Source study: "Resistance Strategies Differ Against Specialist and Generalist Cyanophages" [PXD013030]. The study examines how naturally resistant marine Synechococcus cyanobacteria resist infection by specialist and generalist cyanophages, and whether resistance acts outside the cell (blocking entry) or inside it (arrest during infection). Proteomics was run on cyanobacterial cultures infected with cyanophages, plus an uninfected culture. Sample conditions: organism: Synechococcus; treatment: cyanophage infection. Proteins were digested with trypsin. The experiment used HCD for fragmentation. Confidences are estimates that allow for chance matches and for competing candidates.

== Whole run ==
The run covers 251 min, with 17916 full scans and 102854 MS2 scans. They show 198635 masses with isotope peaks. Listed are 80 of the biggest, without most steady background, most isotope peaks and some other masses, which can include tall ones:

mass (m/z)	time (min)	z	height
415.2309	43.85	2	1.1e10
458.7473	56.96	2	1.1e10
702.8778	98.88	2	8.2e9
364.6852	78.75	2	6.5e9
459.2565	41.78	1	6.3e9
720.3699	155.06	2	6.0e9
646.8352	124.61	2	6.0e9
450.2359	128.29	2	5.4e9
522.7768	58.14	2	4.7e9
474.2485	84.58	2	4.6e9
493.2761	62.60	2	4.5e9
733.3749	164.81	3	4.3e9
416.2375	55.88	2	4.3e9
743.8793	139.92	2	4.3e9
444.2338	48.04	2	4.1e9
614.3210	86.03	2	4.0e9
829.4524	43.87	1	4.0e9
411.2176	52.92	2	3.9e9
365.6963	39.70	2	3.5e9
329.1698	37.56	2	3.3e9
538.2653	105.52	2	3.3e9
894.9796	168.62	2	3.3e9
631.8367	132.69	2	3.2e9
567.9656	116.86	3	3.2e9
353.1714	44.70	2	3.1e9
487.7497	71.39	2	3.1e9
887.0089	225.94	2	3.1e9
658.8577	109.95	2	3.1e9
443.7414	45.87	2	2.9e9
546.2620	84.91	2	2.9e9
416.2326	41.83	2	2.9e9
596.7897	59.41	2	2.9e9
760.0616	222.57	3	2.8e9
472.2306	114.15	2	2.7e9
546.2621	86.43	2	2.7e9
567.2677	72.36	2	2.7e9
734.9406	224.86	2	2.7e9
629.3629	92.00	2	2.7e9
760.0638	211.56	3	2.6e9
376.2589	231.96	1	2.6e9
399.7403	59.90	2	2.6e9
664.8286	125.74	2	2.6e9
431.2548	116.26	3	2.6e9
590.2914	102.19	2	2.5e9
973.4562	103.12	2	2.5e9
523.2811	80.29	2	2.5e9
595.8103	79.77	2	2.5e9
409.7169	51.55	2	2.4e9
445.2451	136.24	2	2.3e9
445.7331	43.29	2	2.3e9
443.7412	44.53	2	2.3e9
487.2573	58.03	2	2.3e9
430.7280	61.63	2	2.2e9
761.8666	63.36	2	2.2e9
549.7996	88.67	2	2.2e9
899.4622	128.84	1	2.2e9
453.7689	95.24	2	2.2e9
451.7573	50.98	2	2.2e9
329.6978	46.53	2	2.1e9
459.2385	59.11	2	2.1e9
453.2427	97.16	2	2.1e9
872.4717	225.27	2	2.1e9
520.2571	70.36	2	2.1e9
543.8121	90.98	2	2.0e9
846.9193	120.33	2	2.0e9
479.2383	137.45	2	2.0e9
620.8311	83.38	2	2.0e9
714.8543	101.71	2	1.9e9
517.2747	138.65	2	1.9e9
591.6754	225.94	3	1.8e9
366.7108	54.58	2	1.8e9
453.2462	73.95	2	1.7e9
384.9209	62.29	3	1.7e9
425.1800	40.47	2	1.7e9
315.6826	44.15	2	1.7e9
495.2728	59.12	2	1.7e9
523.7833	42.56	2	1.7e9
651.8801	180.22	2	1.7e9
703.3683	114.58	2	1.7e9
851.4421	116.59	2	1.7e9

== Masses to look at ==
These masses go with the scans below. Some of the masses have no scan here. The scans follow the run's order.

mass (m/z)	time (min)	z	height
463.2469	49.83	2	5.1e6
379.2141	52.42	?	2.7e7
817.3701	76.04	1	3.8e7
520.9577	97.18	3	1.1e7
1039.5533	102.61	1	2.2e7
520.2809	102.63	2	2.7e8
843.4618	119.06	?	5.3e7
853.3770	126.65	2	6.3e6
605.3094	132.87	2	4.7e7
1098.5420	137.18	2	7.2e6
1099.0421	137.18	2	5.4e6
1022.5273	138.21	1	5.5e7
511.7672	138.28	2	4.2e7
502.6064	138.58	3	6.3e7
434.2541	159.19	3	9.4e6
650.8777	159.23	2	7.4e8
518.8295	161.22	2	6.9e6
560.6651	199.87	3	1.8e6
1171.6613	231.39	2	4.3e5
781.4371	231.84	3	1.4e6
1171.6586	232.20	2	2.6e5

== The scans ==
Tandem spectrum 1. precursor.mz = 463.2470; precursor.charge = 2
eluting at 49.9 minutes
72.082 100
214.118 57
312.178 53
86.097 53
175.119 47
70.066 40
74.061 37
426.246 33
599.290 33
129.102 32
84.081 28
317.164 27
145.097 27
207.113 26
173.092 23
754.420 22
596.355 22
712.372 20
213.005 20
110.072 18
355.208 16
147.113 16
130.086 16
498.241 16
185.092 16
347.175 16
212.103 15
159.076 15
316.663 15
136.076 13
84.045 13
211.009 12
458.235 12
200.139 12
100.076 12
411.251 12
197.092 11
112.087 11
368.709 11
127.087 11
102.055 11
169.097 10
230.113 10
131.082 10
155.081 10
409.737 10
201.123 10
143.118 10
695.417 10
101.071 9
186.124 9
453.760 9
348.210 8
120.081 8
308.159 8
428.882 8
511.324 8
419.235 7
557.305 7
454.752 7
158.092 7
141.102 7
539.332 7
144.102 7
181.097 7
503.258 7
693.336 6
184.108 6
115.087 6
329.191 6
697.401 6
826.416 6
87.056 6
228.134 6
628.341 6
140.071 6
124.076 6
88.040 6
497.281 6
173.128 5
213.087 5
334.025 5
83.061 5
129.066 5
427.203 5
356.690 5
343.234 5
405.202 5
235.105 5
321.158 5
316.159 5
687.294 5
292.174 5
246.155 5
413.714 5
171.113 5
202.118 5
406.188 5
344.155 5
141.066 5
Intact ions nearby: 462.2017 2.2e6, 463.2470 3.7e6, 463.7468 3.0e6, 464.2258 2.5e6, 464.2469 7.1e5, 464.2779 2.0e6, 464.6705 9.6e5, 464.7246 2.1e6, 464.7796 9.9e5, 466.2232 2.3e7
What each peak is: 175.119 -> y1, 312.178 -> y2, 427.203 -> y3, 498.241 -> y4, 599.290 -> y5, 712.372 -> y6, 356.690 -> y6^2, 826.416 -> y7, 413.714 -> y7^2, 214.118 -> b2, 158.092 -> y1-NH3, 405.202 -> y7-NH3^2, 197.092 -> b2-NH3, 186.124 -> a2, 72.082 -> imm V, 74.061 -> imm T, 86.097 -> imm L/I, 87.056 -> imm N, 88.040 -> imm D, 110.072 -> imm H, 112.087 -> imm R-NH3
Putative IDs:
1. VNLTADHR (prob. 99%)

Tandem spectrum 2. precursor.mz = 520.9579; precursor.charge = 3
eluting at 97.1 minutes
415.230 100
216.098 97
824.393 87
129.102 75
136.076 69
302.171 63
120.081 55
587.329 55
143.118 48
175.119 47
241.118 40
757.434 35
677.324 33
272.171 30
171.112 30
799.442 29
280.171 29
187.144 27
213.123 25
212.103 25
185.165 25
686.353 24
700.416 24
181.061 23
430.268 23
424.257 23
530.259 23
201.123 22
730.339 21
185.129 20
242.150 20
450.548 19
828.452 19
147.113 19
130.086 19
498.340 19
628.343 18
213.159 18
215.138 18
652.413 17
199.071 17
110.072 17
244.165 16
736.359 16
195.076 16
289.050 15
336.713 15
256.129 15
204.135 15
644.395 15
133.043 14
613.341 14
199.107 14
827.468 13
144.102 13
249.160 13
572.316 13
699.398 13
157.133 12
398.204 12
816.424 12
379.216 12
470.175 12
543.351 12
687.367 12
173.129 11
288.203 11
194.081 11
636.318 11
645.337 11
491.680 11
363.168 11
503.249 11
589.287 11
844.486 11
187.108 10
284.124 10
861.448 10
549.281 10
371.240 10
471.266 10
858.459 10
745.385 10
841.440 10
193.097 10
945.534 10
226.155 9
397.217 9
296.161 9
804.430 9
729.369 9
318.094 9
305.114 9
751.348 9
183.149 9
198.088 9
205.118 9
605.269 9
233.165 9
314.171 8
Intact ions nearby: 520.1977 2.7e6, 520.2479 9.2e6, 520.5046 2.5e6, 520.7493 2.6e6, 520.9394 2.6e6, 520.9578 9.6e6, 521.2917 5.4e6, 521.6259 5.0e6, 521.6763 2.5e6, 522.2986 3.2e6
What each peak is: 147.113 -> y1, 244.165 -> y2, 430.268 -> y3, 543.351 -> y4, 644.395 -> y5, 804.430 -> y6, 861.448 -> y7, 699.398 -> y12^2, 587.329 -> b5, 700.416 -> b6, 757.434 -> b7, 379.216 -> b7^2, 129.102 -> y1-H2O, 130.086 -> y1-NH3, 226.155 -> y2-H2O, 193.097 -> a2, 133.043 -> imm C(cam), 136.076 -> imm Y
Putative IDs:
1. YGRPLLGC[Carbamidomethyl]TIK[Carboxymethyl]PK (prob. 75%)

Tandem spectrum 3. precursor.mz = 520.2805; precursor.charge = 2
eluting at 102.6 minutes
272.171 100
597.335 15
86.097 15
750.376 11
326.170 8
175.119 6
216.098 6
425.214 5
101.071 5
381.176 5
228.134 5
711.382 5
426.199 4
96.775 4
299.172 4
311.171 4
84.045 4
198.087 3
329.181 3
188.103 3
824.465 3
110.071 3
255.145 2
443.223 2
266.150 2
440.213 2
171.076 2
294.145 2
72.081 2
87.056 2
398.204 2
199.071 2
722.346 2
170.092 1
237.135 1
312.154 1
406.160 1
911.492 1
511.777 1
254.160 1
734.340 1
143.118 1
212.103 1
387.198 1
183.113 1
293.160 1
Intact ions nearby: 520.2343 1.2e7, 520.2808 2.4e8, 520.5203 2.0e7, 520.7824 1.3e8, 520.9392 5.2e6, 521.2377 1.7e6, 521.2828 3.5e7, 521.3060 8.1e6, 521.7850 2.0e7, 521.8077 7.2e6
What each peak is: 175.119 -> y1, 272.171 -> y2, 387.198 -> y3, 597.335 -> y5, 299.172 -> y5^2, 711.382 -> y6, 824.465 -> y7, 911.492 -> y8, 216.098 -> b2, 329.181 -> b3, 443.223 -> b4, 254.160 -> y2-H2O, 255.145 -> y2-NH3, 198.087 -> b2-H2O, 199.071 -> b2-NH3, 311.171 -> b3-H2O, 312.154 -> b3-NH3, 425.214 -> b4-H2O, 426.199 -> b4-NH3, 750.376 -> b7-H2O, 101.071 -> a1, 188.103 -> a2, 212.103 -> internal NP, 228.134 -> internal IN, 326.170 -> internal PLD, 440.213 -> internal NPLD, 84.045 -> imm Q-NH3, 86.097 -> imm L/I, 87.056 -> imm N
Putative IDs:
1. QSINPLDPR (prob. 99%)

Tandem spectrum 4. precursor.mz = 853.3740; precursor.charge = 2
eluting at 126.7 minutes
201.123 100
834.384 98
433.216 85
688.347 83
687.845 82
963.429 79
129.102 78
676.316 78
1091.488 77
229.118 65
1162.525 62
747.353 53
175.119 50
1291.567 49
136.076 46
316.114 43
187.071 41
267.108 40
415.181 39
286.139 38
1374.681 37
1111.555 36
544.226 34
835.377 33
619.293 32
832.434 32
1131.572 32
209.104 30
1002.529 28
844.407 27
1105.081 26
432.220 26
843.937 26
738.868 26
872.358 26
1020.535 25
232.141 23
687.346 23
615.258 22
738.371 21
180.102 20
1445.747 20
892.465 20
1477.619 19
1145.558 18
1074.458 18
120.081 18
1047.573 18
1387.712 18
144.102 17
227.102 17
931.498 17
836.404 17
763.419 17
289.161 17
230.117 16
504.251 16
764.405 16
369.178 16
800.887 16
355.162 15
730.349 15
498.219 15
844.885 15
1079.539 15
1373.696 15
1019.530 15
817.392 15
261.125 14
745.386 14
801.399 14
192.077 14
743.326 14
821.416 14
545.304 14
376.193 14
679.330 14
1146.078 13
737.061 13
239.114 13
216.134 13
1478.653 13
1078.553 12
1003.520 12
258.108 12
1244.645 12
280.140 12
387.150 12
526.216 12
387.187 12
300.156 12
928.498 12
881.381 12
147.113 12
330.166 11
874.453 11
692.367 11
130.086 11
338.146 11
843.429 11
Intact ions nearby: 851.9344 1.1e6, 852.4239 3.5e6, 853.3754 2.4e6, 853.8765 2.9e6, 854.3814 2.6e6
What each peak is: 175.119 -> y1, 289.161 -> y2, 376.193 -> y3, 433.216 -> y4, 619.293 -> y5, 676.316 -> y6, 747.353 -> y7, 834.384 -> y8, 963.429 -> y9, 1091.488 -> y10, 1162.525 -> y11, 1291.567 -> y12, 1477.619 -> y14, 229.118 -> b2, 286.139 -> b3, 415.181 -> b4, 544.226 -> b5, 615.258 -> b6, 743.326 -> b7, 872.358 -> b8, 1074.458 -> y10-NH3, 526.216 -> b5-H2O, 201.123 -> a2, 387.187 -> a4, 300.156 -> internal IGE, 316.114 -> internal GEE, 387.150 -> internal GEEA
Putative IDs:
1. DIGEEAQESAGWGSNR (prob. 99%)

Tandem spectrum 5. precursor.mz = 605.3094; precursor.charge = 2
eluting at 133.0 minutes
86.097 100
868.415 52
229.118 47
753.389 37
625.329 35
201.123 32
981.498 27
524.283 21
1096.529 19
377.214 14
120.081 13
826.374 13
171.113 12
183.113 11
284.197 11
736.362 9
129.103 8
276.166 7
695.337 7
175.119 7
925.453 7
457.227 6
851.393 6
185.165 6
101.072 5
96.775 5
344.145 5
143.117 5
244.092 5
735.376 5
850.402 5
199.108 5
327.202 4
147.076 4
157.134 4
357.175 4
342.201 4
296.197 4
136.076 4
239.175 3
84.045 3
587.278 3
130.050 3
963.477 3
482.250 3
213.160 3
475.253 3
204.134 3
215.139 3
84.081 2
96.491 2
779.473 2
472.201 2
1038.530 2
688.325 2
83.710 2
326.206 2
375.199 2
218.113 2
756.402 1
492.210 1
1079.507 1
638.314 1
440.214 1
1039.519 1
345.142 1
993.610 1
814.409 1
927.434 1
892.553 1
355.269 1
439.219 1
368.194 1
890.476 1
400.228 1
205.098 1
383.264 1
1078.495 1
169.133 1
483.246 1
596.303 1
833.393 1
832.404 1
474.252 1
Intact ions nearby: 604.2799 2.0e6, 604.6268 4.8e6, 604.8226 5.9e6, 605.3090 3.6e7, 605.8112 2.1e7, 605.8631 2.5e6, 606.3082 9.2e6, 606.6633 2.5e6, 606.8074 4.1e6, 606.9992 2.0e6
What each peak is: 175.119 -> y1, 276.166 -> y2, 377.214 -> y3, 524.283 -> y4, 625.329 -> y5, 753.389 -> y6, 868.415 -> y7, 981.498 -> y8, 1096.529 -> y9, 229.118 -> b2, 342.201 -> b3, 457.227 -> b4, 833.393 -> b7, 735.376 -> y6-H2O, 736.362 -> y6-NH3, 368.194 -> y6-H2O^2, 850.402 -> y7-H2O, 851.393 -> y7-NH3, 963.477 -> y8-H2O, 482.250 -> y8-H2O^2, 1079.507 -> y9-NH3, 439.219 -> b4-H2O, 201.123 -> a2, 596.303 -> p-H2O^2, 244.092 -> internal DQ, 344.145 -> internal DLD, 345.142 -> internal DQT, 357.175 -> internal LDQ, 472.201 -> internal DLDQ, 492.210 -> internal DQTF, 84.045 -> imm Q-NH3, 86.097 -> imm L/I, 101.072 -> imm Q, 120.081 -> imm F
Putative IDs:
1. LDLDQTFTTR (prob. 99%)

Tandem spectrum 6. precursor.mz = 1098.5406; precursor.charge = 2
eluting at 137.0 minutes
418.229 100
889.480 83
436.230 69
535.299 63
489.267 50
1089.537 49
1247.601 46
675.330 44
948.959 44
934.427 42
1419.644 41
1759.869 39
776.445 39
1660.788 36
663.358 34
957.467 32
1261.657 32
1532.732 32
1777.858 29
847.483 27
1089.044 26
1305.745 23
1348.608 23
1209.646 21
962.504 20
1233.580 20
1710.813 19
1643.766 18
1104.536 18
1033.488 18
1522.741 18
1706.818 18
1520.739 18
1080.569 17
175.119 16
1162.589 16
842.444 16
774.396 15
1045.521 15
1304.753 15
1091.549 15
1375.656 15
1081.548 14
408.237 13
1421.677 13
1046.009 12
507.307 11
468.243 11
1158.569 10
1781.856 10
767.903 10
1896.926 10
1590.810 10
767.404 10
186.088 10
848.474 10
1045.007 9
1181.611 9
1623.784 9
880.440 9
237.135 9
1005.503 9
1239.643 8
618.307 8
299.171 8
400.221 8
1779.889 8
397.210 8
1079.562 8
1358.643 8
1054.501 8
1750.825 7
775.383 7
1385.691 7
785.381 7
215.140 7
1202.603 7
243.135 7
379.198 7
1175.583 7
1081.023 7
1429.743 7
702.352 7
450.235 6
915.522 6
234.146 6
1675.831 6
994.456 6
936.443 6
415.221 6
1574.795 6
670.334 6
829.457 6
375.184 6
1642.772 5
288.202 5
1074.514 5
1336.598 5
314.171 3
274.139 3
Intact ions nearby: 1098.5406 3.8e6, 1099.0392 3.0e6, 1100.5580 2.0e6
What each peak is: 234.146 -> y2, 418.229 -> y4, 489.267 -> y5, 618.307 -> y6, 675.330 -> y7, 774.396 -> y8, 934.427 -> y9, 1033.488 -> y10, 1104.536 -> y11, 1233.580 -> y12, 1348.608 -> y13, 1419.644 -> y14, 1532.732 -> y15, 1660.788 -> y16, 1759.869 -> y17, 880.440 -> y17^2, 1896.926 -> y18, 948.959 -> y18^2, 1005.503 -> y19^2, 186.088 -> b2, 299.171 -> b3, 436.230 -> b4, 535.299 -> b5, 663.358 -> b6, 776.445 -> b7, 847.483 -> b8, 962.504 -> b9, 1091.549 -> b10, 1162.589 -> b11, 1261.657 -> b12, 1421.677 -> b13, 1520.739 -> b14, 1706.818 -> b16, 1777.858 -> b17, 400.221 -> y4-H2O, 1642.772 -> y16-H2O, 1643.766 -> y16-NH3, 1074.514 -> b10-NH3, 408.237 -> a4, 507.307 -> a5, 1089.044 -> p-H2O^2, 1089.537 -> p-NH3^2, 237.135 -> internal HV
Putative IDs:
1. NALHVQLADEAVC[Carbamidomethyl]VGEAPSSK as its M+1 isotope (prob. 99%)

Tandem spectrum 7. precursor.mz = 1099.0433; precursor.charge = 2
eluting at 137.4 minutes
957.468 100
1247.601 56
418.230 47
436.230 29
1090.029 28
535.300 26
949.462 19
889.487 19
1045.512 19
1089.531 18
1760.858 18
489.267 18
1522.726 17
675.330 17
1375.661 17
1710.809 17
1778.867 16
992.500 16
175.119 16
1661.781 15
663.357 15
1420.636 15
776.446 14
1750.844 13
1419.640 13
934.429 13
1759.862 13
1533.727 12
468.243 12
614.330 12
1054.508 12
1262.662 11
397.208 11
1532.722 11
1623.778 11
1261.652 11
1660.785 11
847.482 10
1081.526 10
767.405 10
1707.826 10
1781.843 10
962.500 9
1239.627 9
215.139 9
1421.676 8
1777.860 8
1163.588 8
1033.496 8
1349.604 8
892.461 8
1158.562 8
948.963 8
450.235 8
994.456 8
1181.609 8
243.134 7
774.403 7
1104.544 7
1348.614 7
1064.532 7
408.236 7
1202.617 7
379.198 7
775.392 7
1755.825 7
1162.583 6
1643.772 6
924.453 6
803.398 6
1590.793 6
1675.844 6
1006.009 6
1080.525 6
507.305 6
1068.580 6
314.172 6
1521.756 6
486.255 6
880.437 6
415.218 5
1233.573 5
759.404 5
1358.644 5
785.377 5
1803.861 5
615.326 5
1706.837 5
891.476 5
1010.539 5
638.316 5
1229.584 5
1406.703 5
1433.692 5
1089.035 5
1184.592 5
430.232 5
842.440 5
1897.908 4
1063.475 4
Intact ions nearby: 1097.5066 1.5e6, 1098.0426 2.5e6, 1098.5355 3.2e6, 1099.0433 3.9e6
What each peak is: 418.230 -> y4, 489.267 -> y5, 675.330 -> y7, 774.403 -> y8, 934.429 -> y9, 1033.496 -> y10, 1104.544 -> y11, 1233.573 -> y12, 1348.614 -> y13, 1419.640 -> y14, 1532.722 -> y15, 1660.785 -> y16, 1759.862 -> y17, 880.437 -> y17^2, 948.963 -> y18^2, 436.230 -> b4, 535.300 -> b5, 663.357 -> b6, 776.446 -> b7, 847.482 -> b8, 962.500 -> b9, 1162.583 -> b11, 1261.652 -> b12, 1421.676 -> b13, 1706.837 -> b16, 1777.860 -> b17, 1643.772 -> y16-NH3, 759.404 -> b7-NH3, 1760.858 -> b17-NH3, 408.236 -> a4, 507.305 -> a5, 1089.035 -> p-H2O^2, 1089.531 -> p-NH3^2, 949.462 -> y18^2 iso1, 1090.029 -> p-NH3^2 iso1, 1163.588 -> b11 iso1, 1262.662 -> b12 iso1, 1420.636 -> y14 iso1, 1533.727 -> y15 iso1, 1661.781 -> y16 iso1, 1778.867 -> b17 iso1
Putative IDs:
1. NALHVQLADEAVC[Carbamidomethyl]VGEAPSSK as its M+2 isotope (prob. 99%)

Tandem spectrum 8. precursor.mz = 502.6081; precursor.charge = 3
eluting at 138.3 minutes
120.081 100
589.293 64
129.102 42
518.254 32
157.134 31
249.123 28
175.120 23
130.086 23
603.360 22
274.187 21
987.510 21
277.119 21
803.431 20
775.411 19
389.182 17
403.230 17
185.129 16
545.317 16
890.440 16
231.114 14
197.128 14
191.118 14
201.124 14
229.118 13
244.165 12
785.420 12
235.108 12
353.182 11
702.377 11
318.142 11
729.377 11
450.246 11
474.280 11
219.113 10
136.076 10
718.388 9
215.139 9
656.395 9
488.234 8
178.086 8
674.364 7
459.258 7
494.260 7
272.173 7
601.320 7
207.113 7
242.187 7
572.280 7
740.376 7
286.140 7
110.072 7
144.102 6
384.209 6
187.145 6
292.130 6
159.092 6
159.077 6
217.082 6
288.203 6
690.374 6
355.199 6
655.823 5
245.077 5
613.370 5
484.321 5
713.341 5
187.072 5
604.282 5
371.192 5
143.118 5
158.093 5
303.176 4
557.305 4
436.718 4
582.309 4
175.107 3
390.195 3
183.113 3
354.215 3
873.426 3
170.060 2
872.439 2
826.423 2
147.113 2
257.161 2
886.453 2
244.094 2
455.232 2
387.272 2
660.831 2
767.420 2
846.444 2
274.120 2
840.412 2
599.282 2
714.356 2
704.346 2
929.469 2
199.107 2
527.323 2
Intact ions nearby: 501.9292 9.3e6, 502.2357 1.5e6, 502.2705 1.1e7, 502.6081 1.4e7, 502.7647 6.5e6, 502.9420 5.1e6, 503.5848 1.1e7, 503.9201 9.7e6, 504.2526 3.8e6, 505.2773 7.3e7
What each peak is: 175.120 -> y1, 274.187 -> y2, 403.230 -> y3, 518.254 -> y4, 589.293 -> y5, 890.440 -> y8, 987.510 -> y9, 494.260 -> y9^2, 277.119 -> b2, 390.195 -> b3, 702.377 -> b6, 803.431 -> b7, 158.093 -> y1-NH3, 257.161 -> y2-NH3, 286.140 -> y5-H2O^2, 872.439 -> y8-H2O, 873.426 -> y8-NH3, 785.420 -> b7-H2O, 450.246 -> b8-NH3^2, 249.123 -> a2, 157.134 -> internal IA-CO, 159.077 -> internal AD-CO, 185.129 -> internal IA, 187.072 -> internal AD, 187.145 -> internal TI-CO, 197.128 -> internal TI-H2O, 201.124 -> internal EV-CO, 215.139 -> internal TI, 217.082 -> internal DE-CO, 229.118 -> internal EV, 242.187 -> internal LK, 245.077 -> internal DE, 120.081 -> imm F
Putative IDs:
1. FQ[Deamidated]LKPSTIADEVR as its M+1 isotope (prob. 90%)

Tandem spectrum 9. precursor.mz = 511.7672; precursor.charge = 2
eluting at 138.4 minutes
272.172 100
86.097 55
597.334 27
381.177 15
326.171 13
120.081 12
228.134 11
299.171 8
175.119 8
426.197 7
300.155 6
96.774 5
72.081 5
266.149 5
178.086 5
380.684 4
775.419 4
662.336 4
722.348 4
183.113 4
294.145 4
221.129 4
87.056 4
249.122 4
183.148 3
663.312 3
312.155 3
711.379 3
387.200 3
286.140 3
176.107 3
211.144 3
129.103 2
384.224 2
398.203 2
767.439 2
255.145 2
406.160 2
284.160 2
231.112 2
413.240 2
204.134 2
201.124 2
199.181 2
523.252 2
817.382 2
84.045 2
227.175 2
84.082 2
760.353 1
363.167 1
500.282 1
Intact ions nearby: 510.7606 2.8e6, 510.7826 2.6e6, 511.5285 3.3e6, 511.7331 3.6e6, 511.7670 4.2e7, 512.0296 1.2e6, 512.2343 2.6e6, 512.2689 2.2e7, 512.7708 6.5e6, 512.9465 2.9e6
Compared with scan 3, this peptide measures about 17.03 Da lighter. The peaks in common include that scan's y1, y2, y3, y5, y5^2 and y6. Shifted by that mass: scan 3's b3 to 312.155, b4 to 426.197.
What each peak is: 175.119 -> y1, 272.172 -> y2, 387.200 -> y3, 500.282 -> y4, 597.334 -> y5, 299.171 -> y5^2, 711.379 -> y6, 312.155 -> b3, 426.197 -> b4, 523.252 -> b5, 255.145 -> y2-NH3, 294.145 -> b3-H2O, 84.045 -> a1, 284.160 -> a3, 398.203 -> a4, 183.113 -> internal SI-H2O, 183.148 -> internal PL-CO, 201.124 -> internal SI, 211.144 -> internal PL, 228.134 -> internal IN, 326.171 -> internal PLD, 86.097 -> imm L/I, 87.056 -> imm N
Putative IDs:
1. [Gln->pyro-Glu]-QSINPLDPR (prob. 99%)

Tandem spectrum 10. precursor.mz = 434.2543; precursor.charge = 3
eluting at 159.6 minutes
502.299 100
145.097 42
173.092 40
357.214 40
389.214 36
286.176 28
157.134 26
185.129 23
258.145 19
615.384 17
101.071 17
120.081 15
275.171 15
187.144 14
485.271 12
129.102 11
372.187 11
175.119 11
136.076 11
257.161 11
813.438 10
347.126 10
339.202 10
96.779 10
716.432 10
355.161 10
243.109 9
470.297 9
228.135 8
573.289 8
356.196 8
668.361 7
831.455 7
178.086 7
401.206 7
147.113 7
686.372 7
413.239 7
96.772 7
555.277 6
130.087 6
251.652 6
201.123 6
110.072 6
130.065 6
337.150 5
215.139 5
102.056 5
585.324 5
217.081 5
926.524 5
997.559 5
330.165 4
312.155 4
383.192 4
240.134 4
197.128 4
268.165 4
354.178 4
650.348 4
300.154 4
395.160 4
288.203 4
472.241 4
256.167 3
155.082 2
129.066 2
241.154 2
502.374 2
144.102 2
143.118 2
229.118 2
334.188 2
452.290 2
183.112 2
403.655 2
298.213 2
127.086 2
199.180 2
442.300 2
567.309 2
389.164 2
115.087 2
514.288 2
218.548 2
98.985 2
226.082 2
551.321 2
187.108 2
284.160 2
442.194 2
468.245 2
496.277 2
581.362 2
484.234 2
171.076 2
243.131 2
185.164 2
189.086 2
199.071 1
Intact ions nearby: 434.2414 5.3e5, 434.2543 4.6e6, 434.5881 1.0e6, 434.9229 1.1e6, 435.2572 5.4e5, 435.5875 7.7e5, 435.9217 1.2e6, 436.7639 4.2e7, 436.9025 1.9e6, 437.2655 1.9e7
What each peak is: 147.113 -> y1, 275.171 -> y2, 389.214 -> y3, 502.299 -> y4, 251.652 -> y4^2, 615.384 -> y5, 716.432 -> y6, 831.455 -> y7, 173.092 -> b2, 286.176 -> b3, 357.214 -> b4, 470.297 -> b5, 585.324 -> b6, 686.372 -> b7, 129.102 -> y1-H2O, 130.087 -> y1-NH3, 257.161 -> y2-H2O, 258.145 -> y2-NH3, 372.187 -> y3-NH3, 485.271 -> y4-NH3, 926.524 -> y8-H2O, 997.559 -> y9-H2O, 155.082 -> b2-H2O, 268.165 -> b3-H2O, 339.202 -> b4-H2O, 452.290 -> b5-H2O, 567.309 -> b6-H2O, 668.361 -> b7-H2O, 145.097 -> a2, 442.300 -> a5, 157.134 -> internal AI-CO, 185.129 -> internal AI, 187.144 -> internal TI-CO, 189.086 -> internal DT-CO, 197.128 -> internal TI-H2O, 199.071 -> internal DT-H2O, 201.123 -> internal ID-CO, 215.139 -> internal TI, 217.081 -> internal DT, 228.135 -> internal LN, 229.118 -> internal ID, 243.109 -> internal NQ, 256.167 -> internal AIA, 298.213 -> internal IAI, 300.154 -> internal AID, 312.155 -> internal IDT-H2O, 330.165 -> internal IDT, 356.196 -> internal LNQ, 401.206 -> internal AIDT, 413.239 -> internal IAID, 101.071 -> imm Q
Putative IDs:
1. TAIAIDTILNQK (prob. 50%)
2. TAIAIDTIINQK (prob. 50%)

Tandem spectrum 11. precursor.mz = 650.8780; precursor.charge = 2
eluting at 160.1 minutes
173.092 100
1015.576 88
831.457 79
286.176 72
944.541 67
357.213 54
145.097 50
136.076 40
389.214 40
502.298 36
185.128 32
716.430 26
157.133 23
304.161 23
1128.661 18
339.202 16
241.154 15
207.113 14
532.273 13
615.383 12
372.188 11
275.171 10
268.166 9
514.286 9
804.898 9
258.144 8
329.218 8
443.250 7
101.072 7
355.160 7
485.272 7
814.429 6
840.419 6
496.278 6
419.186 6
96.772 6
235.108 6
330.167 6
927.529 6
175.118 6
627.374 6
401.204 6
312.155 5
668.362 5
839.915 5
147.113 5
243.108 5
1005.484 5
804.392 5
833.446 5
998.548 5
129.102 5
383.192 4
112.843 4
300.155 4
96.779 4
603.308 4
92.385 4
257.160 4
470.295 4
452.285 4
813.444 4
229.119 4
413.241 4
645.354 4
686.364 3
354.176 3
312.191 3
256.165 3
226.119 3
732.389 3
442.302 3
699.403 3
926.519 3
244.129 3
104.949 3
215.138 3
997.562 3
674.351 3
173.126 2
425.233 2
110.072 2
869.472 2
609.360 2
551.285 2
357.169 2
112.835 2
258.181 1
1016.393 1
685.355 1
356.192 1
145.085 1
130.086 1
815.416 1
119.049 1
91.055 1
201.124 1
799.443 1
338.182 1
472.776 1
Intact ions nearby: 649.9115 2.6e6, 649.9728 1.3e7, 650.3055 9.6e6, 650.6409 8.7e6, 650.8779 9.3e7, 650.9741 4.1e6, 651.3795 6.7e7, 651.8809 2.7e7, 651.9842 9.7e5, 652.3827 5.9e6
What each peak is: 147.113 -> y1, 275.171 -> y2, 389.214 -> y3, 502.298 -> y4, 615.383 -> y5, 716.430 -> y6, 831.457 -> y7, 944.541 -> y8, 472.776 -> y8^2, 1015.576 -> y9, 1128.661 -> y10, 173.092 -> b2, 286.176 -> b3, 357.213 -> b4, 470.295 -> b5, 129.102 -> y1-H2O, 130.086 -> y1-NH3, 257.160 -> y2-H2O, 258.144 -> y2-NH3, 372.188 -> y3-NH3, 485.272 -> y4-NH3, 699.403 -> y6-NH3, 813.444 -> y7-H2O, 814.429 -> y7-NH3, 997.562 -> y9-H2O, 998.548 -> y9-NH3, 268.166 -> b3-H2O, 339.202 -> b4-H2O, 452.285 -> b5-H2O, 668.362 -> b7-H2O, 145.097 -> a2, 258.181 -> a3, 329.218 -> a4, 442.302 -> a5, 157.133 -> internal AI-CO, 185.128 -> internal AI, 201.124 -> internal ID-CO, 215.138 -> internal TI, 229.119 -> internal ID, 243.108 -> internal NQ, 256.165 -> internal AIA, 300.155 -> internal AID, 312.155 -> internal IDT-H2O, 330.167 -> internal IDT, 356.192 -> internal LNQ, 401.204 -> internal AIDT, 413.241 -> internal IAID, 443.250 -> internal IDTI, 101.072 -> imm Q
Putative IDs:
1. TAIAIDTILNQK (prob. 50%)
2. TAIAIDTIINQK (prob. 50%)

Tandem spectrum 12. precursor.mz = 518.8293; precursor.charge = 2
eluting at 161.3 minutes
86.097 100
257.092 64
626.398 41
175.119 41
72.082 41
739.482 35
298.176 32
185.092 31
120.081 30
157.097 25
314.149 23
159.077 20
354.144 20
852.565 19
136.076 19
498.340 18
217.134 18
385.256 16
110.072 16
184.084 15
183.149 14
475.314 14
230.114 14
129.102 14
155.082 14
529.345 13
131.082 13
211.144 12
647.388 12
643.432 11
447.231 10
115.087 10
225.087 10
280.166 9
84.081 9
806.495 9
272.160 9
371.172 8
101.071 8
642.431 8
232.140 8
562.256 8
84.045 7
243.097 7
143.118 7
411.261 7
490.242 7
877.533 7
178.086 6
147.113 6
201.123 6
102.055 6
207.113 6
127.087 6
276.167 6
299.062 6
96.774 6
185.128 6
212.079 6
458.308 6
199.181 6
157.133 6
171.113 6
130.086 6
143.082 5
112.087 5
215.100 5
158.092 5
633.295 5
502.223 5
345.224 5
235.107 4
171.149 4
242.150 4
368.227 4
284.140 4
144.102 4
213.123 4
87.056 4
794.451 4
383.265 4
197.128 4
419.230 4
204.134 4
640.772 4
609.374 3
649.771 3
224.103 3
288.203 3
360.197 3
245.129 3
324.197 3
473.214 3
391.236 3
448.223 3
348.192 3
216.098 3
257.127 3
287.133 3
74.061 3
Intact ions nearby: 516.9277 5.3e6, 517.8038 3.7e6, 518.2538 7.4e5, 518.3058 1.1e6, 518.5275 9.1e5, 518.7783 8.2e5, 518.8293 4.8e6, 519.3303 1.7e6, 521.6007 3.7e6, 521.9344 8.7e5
What each peak is: 175.119 -> y1, 288.203 -> y2, 498.340 -> y4, 626.398 -> y5, 739.482 -> y6, 852.565 -> y7, 475.314 -> y8^2, 185.092 -> b2, 298.176 -> b3, 411.261 -> b4, 158.092 -> y1-NH3, 609.374 -> y5-NH3, 280.166 -> b3-H2O, 157.097 -> a2, 383.265 -> a4, 84.045 -> imm Q-NH3, 86.097 -> imm L/I, 101.071 -> imm Q, 112.087 -> imm R-NH3
Putative IDs:
1. SPLLQPLLR (prob. 95%)
2. SPLLQLPLR (prob. 5%)

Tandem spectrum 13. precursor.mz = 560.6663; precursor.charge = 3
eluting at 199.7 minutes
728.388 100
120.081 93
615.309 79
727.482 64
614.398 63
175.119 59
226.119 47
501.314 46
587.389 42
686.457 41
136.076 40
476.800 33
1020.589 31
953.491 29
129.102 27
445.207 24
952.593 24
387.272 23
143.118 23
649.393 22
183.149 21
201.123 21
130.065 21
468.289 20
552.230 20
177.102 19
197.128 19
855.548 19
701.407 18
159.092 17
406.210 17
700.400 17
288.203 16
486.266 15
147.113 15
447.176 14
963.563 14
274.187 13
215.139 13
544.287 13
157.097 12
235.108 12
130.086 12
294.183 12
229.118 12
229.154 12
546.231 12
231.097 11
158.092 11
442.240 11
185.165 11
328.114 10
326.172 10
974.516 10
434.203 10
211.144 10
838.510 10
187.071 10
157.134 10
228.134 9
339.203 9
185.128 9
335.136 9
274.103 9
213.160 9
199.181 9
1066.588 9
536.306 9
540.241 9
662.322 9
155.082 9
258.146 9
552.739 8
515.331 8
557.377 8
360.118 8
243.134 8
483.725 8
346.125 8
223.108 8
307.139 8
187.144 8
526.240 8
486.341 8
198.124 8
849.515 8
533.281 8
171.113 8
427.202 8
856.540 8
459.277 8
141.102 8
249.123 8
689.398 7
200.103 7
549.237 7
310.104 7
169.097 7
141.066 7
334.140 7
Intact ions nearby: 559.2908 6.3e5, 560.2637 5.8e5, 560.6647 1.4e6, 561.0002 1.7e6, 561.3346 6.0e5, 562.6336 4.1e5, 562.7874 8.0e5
What each peak is: 175.119 -> y1, 288.203 -> y2, 387.272 -> y3, 501.314 -> y4, 614.398 -> y5, 727.482 -> y6, 855.548 -> y7, 952.593 -> y8, 476.800 -> y8^2, 486.266 -> b4, 615.309 -> b5, 728.388 -> b6, 1066.588 -> b9, 158.092 -> y1-NH3, 838.510 -> y7-NH3, 468.289 -> y8-NH3^2, 700.400 -> a6, 339.203 -> internal LPQ
Putative IDs:
1. SRLD[Methyl]ELPQLINVLR (prob. 50%)
2. SR[Methyl]LDELPQLINVLR (prob. 35%)

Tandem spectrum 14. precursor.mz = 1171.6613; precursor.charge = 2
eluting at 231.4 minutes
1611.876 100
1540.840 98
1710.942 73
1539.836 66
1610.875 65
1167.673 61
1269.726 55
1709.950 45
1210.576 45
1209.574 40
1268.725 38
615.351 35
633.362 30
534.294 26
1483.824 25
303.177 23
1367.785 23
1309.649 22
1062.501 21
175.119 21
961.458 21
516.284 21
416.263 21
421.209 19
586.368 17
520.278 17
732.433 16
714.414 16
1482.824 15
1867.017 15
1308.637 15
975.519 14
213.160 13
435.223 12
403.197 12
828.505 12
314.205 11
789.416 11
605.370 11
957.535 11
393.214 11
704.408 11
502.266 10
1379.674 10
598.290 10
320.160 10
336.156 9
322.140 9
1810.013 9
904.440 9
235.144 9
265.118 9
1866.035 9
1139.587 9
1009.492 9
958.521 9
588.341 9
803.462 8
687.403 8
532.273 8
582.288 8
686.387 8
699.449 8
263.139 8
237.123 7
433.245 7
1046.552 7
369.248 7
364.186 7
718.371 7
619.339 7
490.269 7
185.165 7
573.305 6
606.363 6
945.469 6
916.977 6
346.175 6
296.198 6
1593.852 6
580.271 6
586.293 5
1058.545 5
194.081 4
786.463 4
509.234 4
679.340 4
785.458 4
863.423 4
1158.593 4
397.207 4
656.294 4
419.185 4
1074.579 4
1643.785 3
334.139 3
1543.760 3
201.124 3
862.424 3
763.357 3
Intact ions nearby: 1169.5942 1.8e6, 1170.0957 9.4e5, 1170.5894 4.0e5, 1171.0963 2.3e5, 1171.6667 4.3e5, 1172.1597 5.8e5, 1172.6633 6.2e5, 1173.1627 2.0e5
What each peak is: no ion series assigned
Putative IDs: unknown

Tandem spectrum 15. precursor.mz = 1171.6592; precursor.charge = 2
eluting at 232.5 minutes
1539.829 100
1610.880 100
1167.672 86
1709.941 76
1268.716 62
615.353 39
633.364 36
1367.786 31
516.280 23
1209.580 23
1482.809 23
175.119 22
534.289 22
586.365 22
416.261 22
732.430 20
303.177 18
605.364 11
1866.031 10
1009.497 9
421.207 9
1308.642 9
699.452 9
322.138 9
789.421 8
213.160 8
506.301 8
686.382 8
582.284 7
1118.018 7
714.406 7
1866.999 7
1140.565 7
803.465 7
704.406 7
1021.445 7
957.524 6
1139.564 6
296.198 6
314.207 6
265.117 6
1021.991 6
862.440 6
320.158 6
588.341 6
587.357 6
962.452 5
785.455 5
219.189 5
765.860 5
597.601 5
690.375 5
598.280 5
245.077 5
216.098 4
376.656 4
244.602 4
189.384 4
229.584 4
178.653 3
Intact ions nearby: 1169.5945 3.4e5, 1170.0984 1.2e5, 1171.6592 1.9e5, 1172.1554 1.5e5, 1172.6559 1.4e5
What each peak is: no ion series assigned
Putative IDs: none found

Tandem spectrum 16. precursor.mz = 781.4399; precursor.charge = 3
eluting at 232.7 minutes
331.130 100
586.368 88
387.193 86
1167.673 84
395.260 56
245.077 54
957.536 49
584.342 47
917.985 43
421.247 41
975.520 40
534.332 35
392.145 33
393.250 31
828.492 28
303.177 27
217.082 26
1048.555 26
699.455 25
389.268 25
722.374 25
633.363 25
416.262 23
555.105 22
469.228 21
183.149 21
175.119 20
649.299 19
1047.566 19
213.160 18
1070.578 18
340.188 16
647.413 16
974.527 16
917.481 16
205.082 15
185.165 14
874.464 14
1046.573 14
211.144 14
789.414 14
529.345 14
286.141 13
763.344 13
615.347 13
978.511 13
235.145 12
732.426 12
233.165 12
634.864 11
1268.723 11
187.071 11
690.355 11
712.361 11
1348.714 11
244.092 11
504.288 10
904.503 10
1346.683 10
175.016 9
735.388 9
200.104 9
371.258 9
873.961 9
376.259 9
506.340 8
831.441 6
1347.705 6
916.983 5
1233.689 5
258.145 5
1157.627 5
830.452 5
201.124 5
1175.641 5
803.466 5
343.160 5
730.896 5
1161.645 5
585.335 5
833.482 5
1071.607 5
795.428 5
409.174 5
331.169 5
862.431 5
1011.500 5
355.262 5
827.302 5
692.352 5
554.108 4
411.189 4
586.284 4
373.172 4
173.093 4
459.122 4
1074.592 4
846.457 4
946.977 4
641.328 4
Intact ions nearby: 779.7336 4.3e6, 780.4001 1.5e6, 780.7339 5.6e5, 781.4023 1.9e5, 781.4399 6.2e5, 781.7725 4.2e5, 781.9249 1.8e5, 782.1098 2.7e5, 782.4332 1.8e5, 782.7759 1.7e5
What each peak is: no ion series assigned
Putative IDs: unassigned

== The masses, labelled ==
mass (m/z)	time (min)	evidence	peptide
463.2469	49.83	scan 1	VNLTADHR
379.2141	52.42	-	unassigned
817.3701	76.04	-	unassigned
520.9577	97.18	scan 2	YGRPLLGC[Carbamidomethyl]TIK[Carboxymethyl]PK (uncertain)
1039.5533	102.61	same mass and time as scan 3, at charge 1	QSINPLDPR
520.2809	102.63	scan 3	QSINPLDPR
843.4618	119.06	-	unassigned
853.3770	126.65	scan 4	DIGEEAQESAGWGSNR
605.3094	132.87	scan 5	LDLDQTFTTR
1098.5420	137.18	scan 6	NALHVQLADEAVC[Carbamidomethyl]VGEAPSSK as its M+1 isotope
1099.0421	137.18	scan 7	NALHVQLADEAVC[Carbamidomethyl]VGEAPSSK as its M+2 isotope
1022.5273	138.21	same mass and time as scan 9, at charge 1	[Gln->pyro-Glu]-QSINPLDPR
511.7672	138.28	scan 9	[Gln->pyro-Glu]-QSINPLDPR
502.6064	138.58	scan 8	FQ[Deamidated]LKPSTIADEVR as its M+1 isotope
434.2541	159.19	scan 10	TAIAIDTILNQK (I or L uncertain)
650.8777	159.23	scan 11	TAIAIDTILNQK (I or L uncertain)
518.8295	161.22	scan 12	SPLLQPLLR
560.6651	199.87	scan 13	SRLD[Methyl]ELPQLINVLR (site uncertain)
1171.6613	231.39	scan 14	unassigned
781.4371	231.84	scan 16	unassigned
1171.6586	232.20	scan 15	unassigned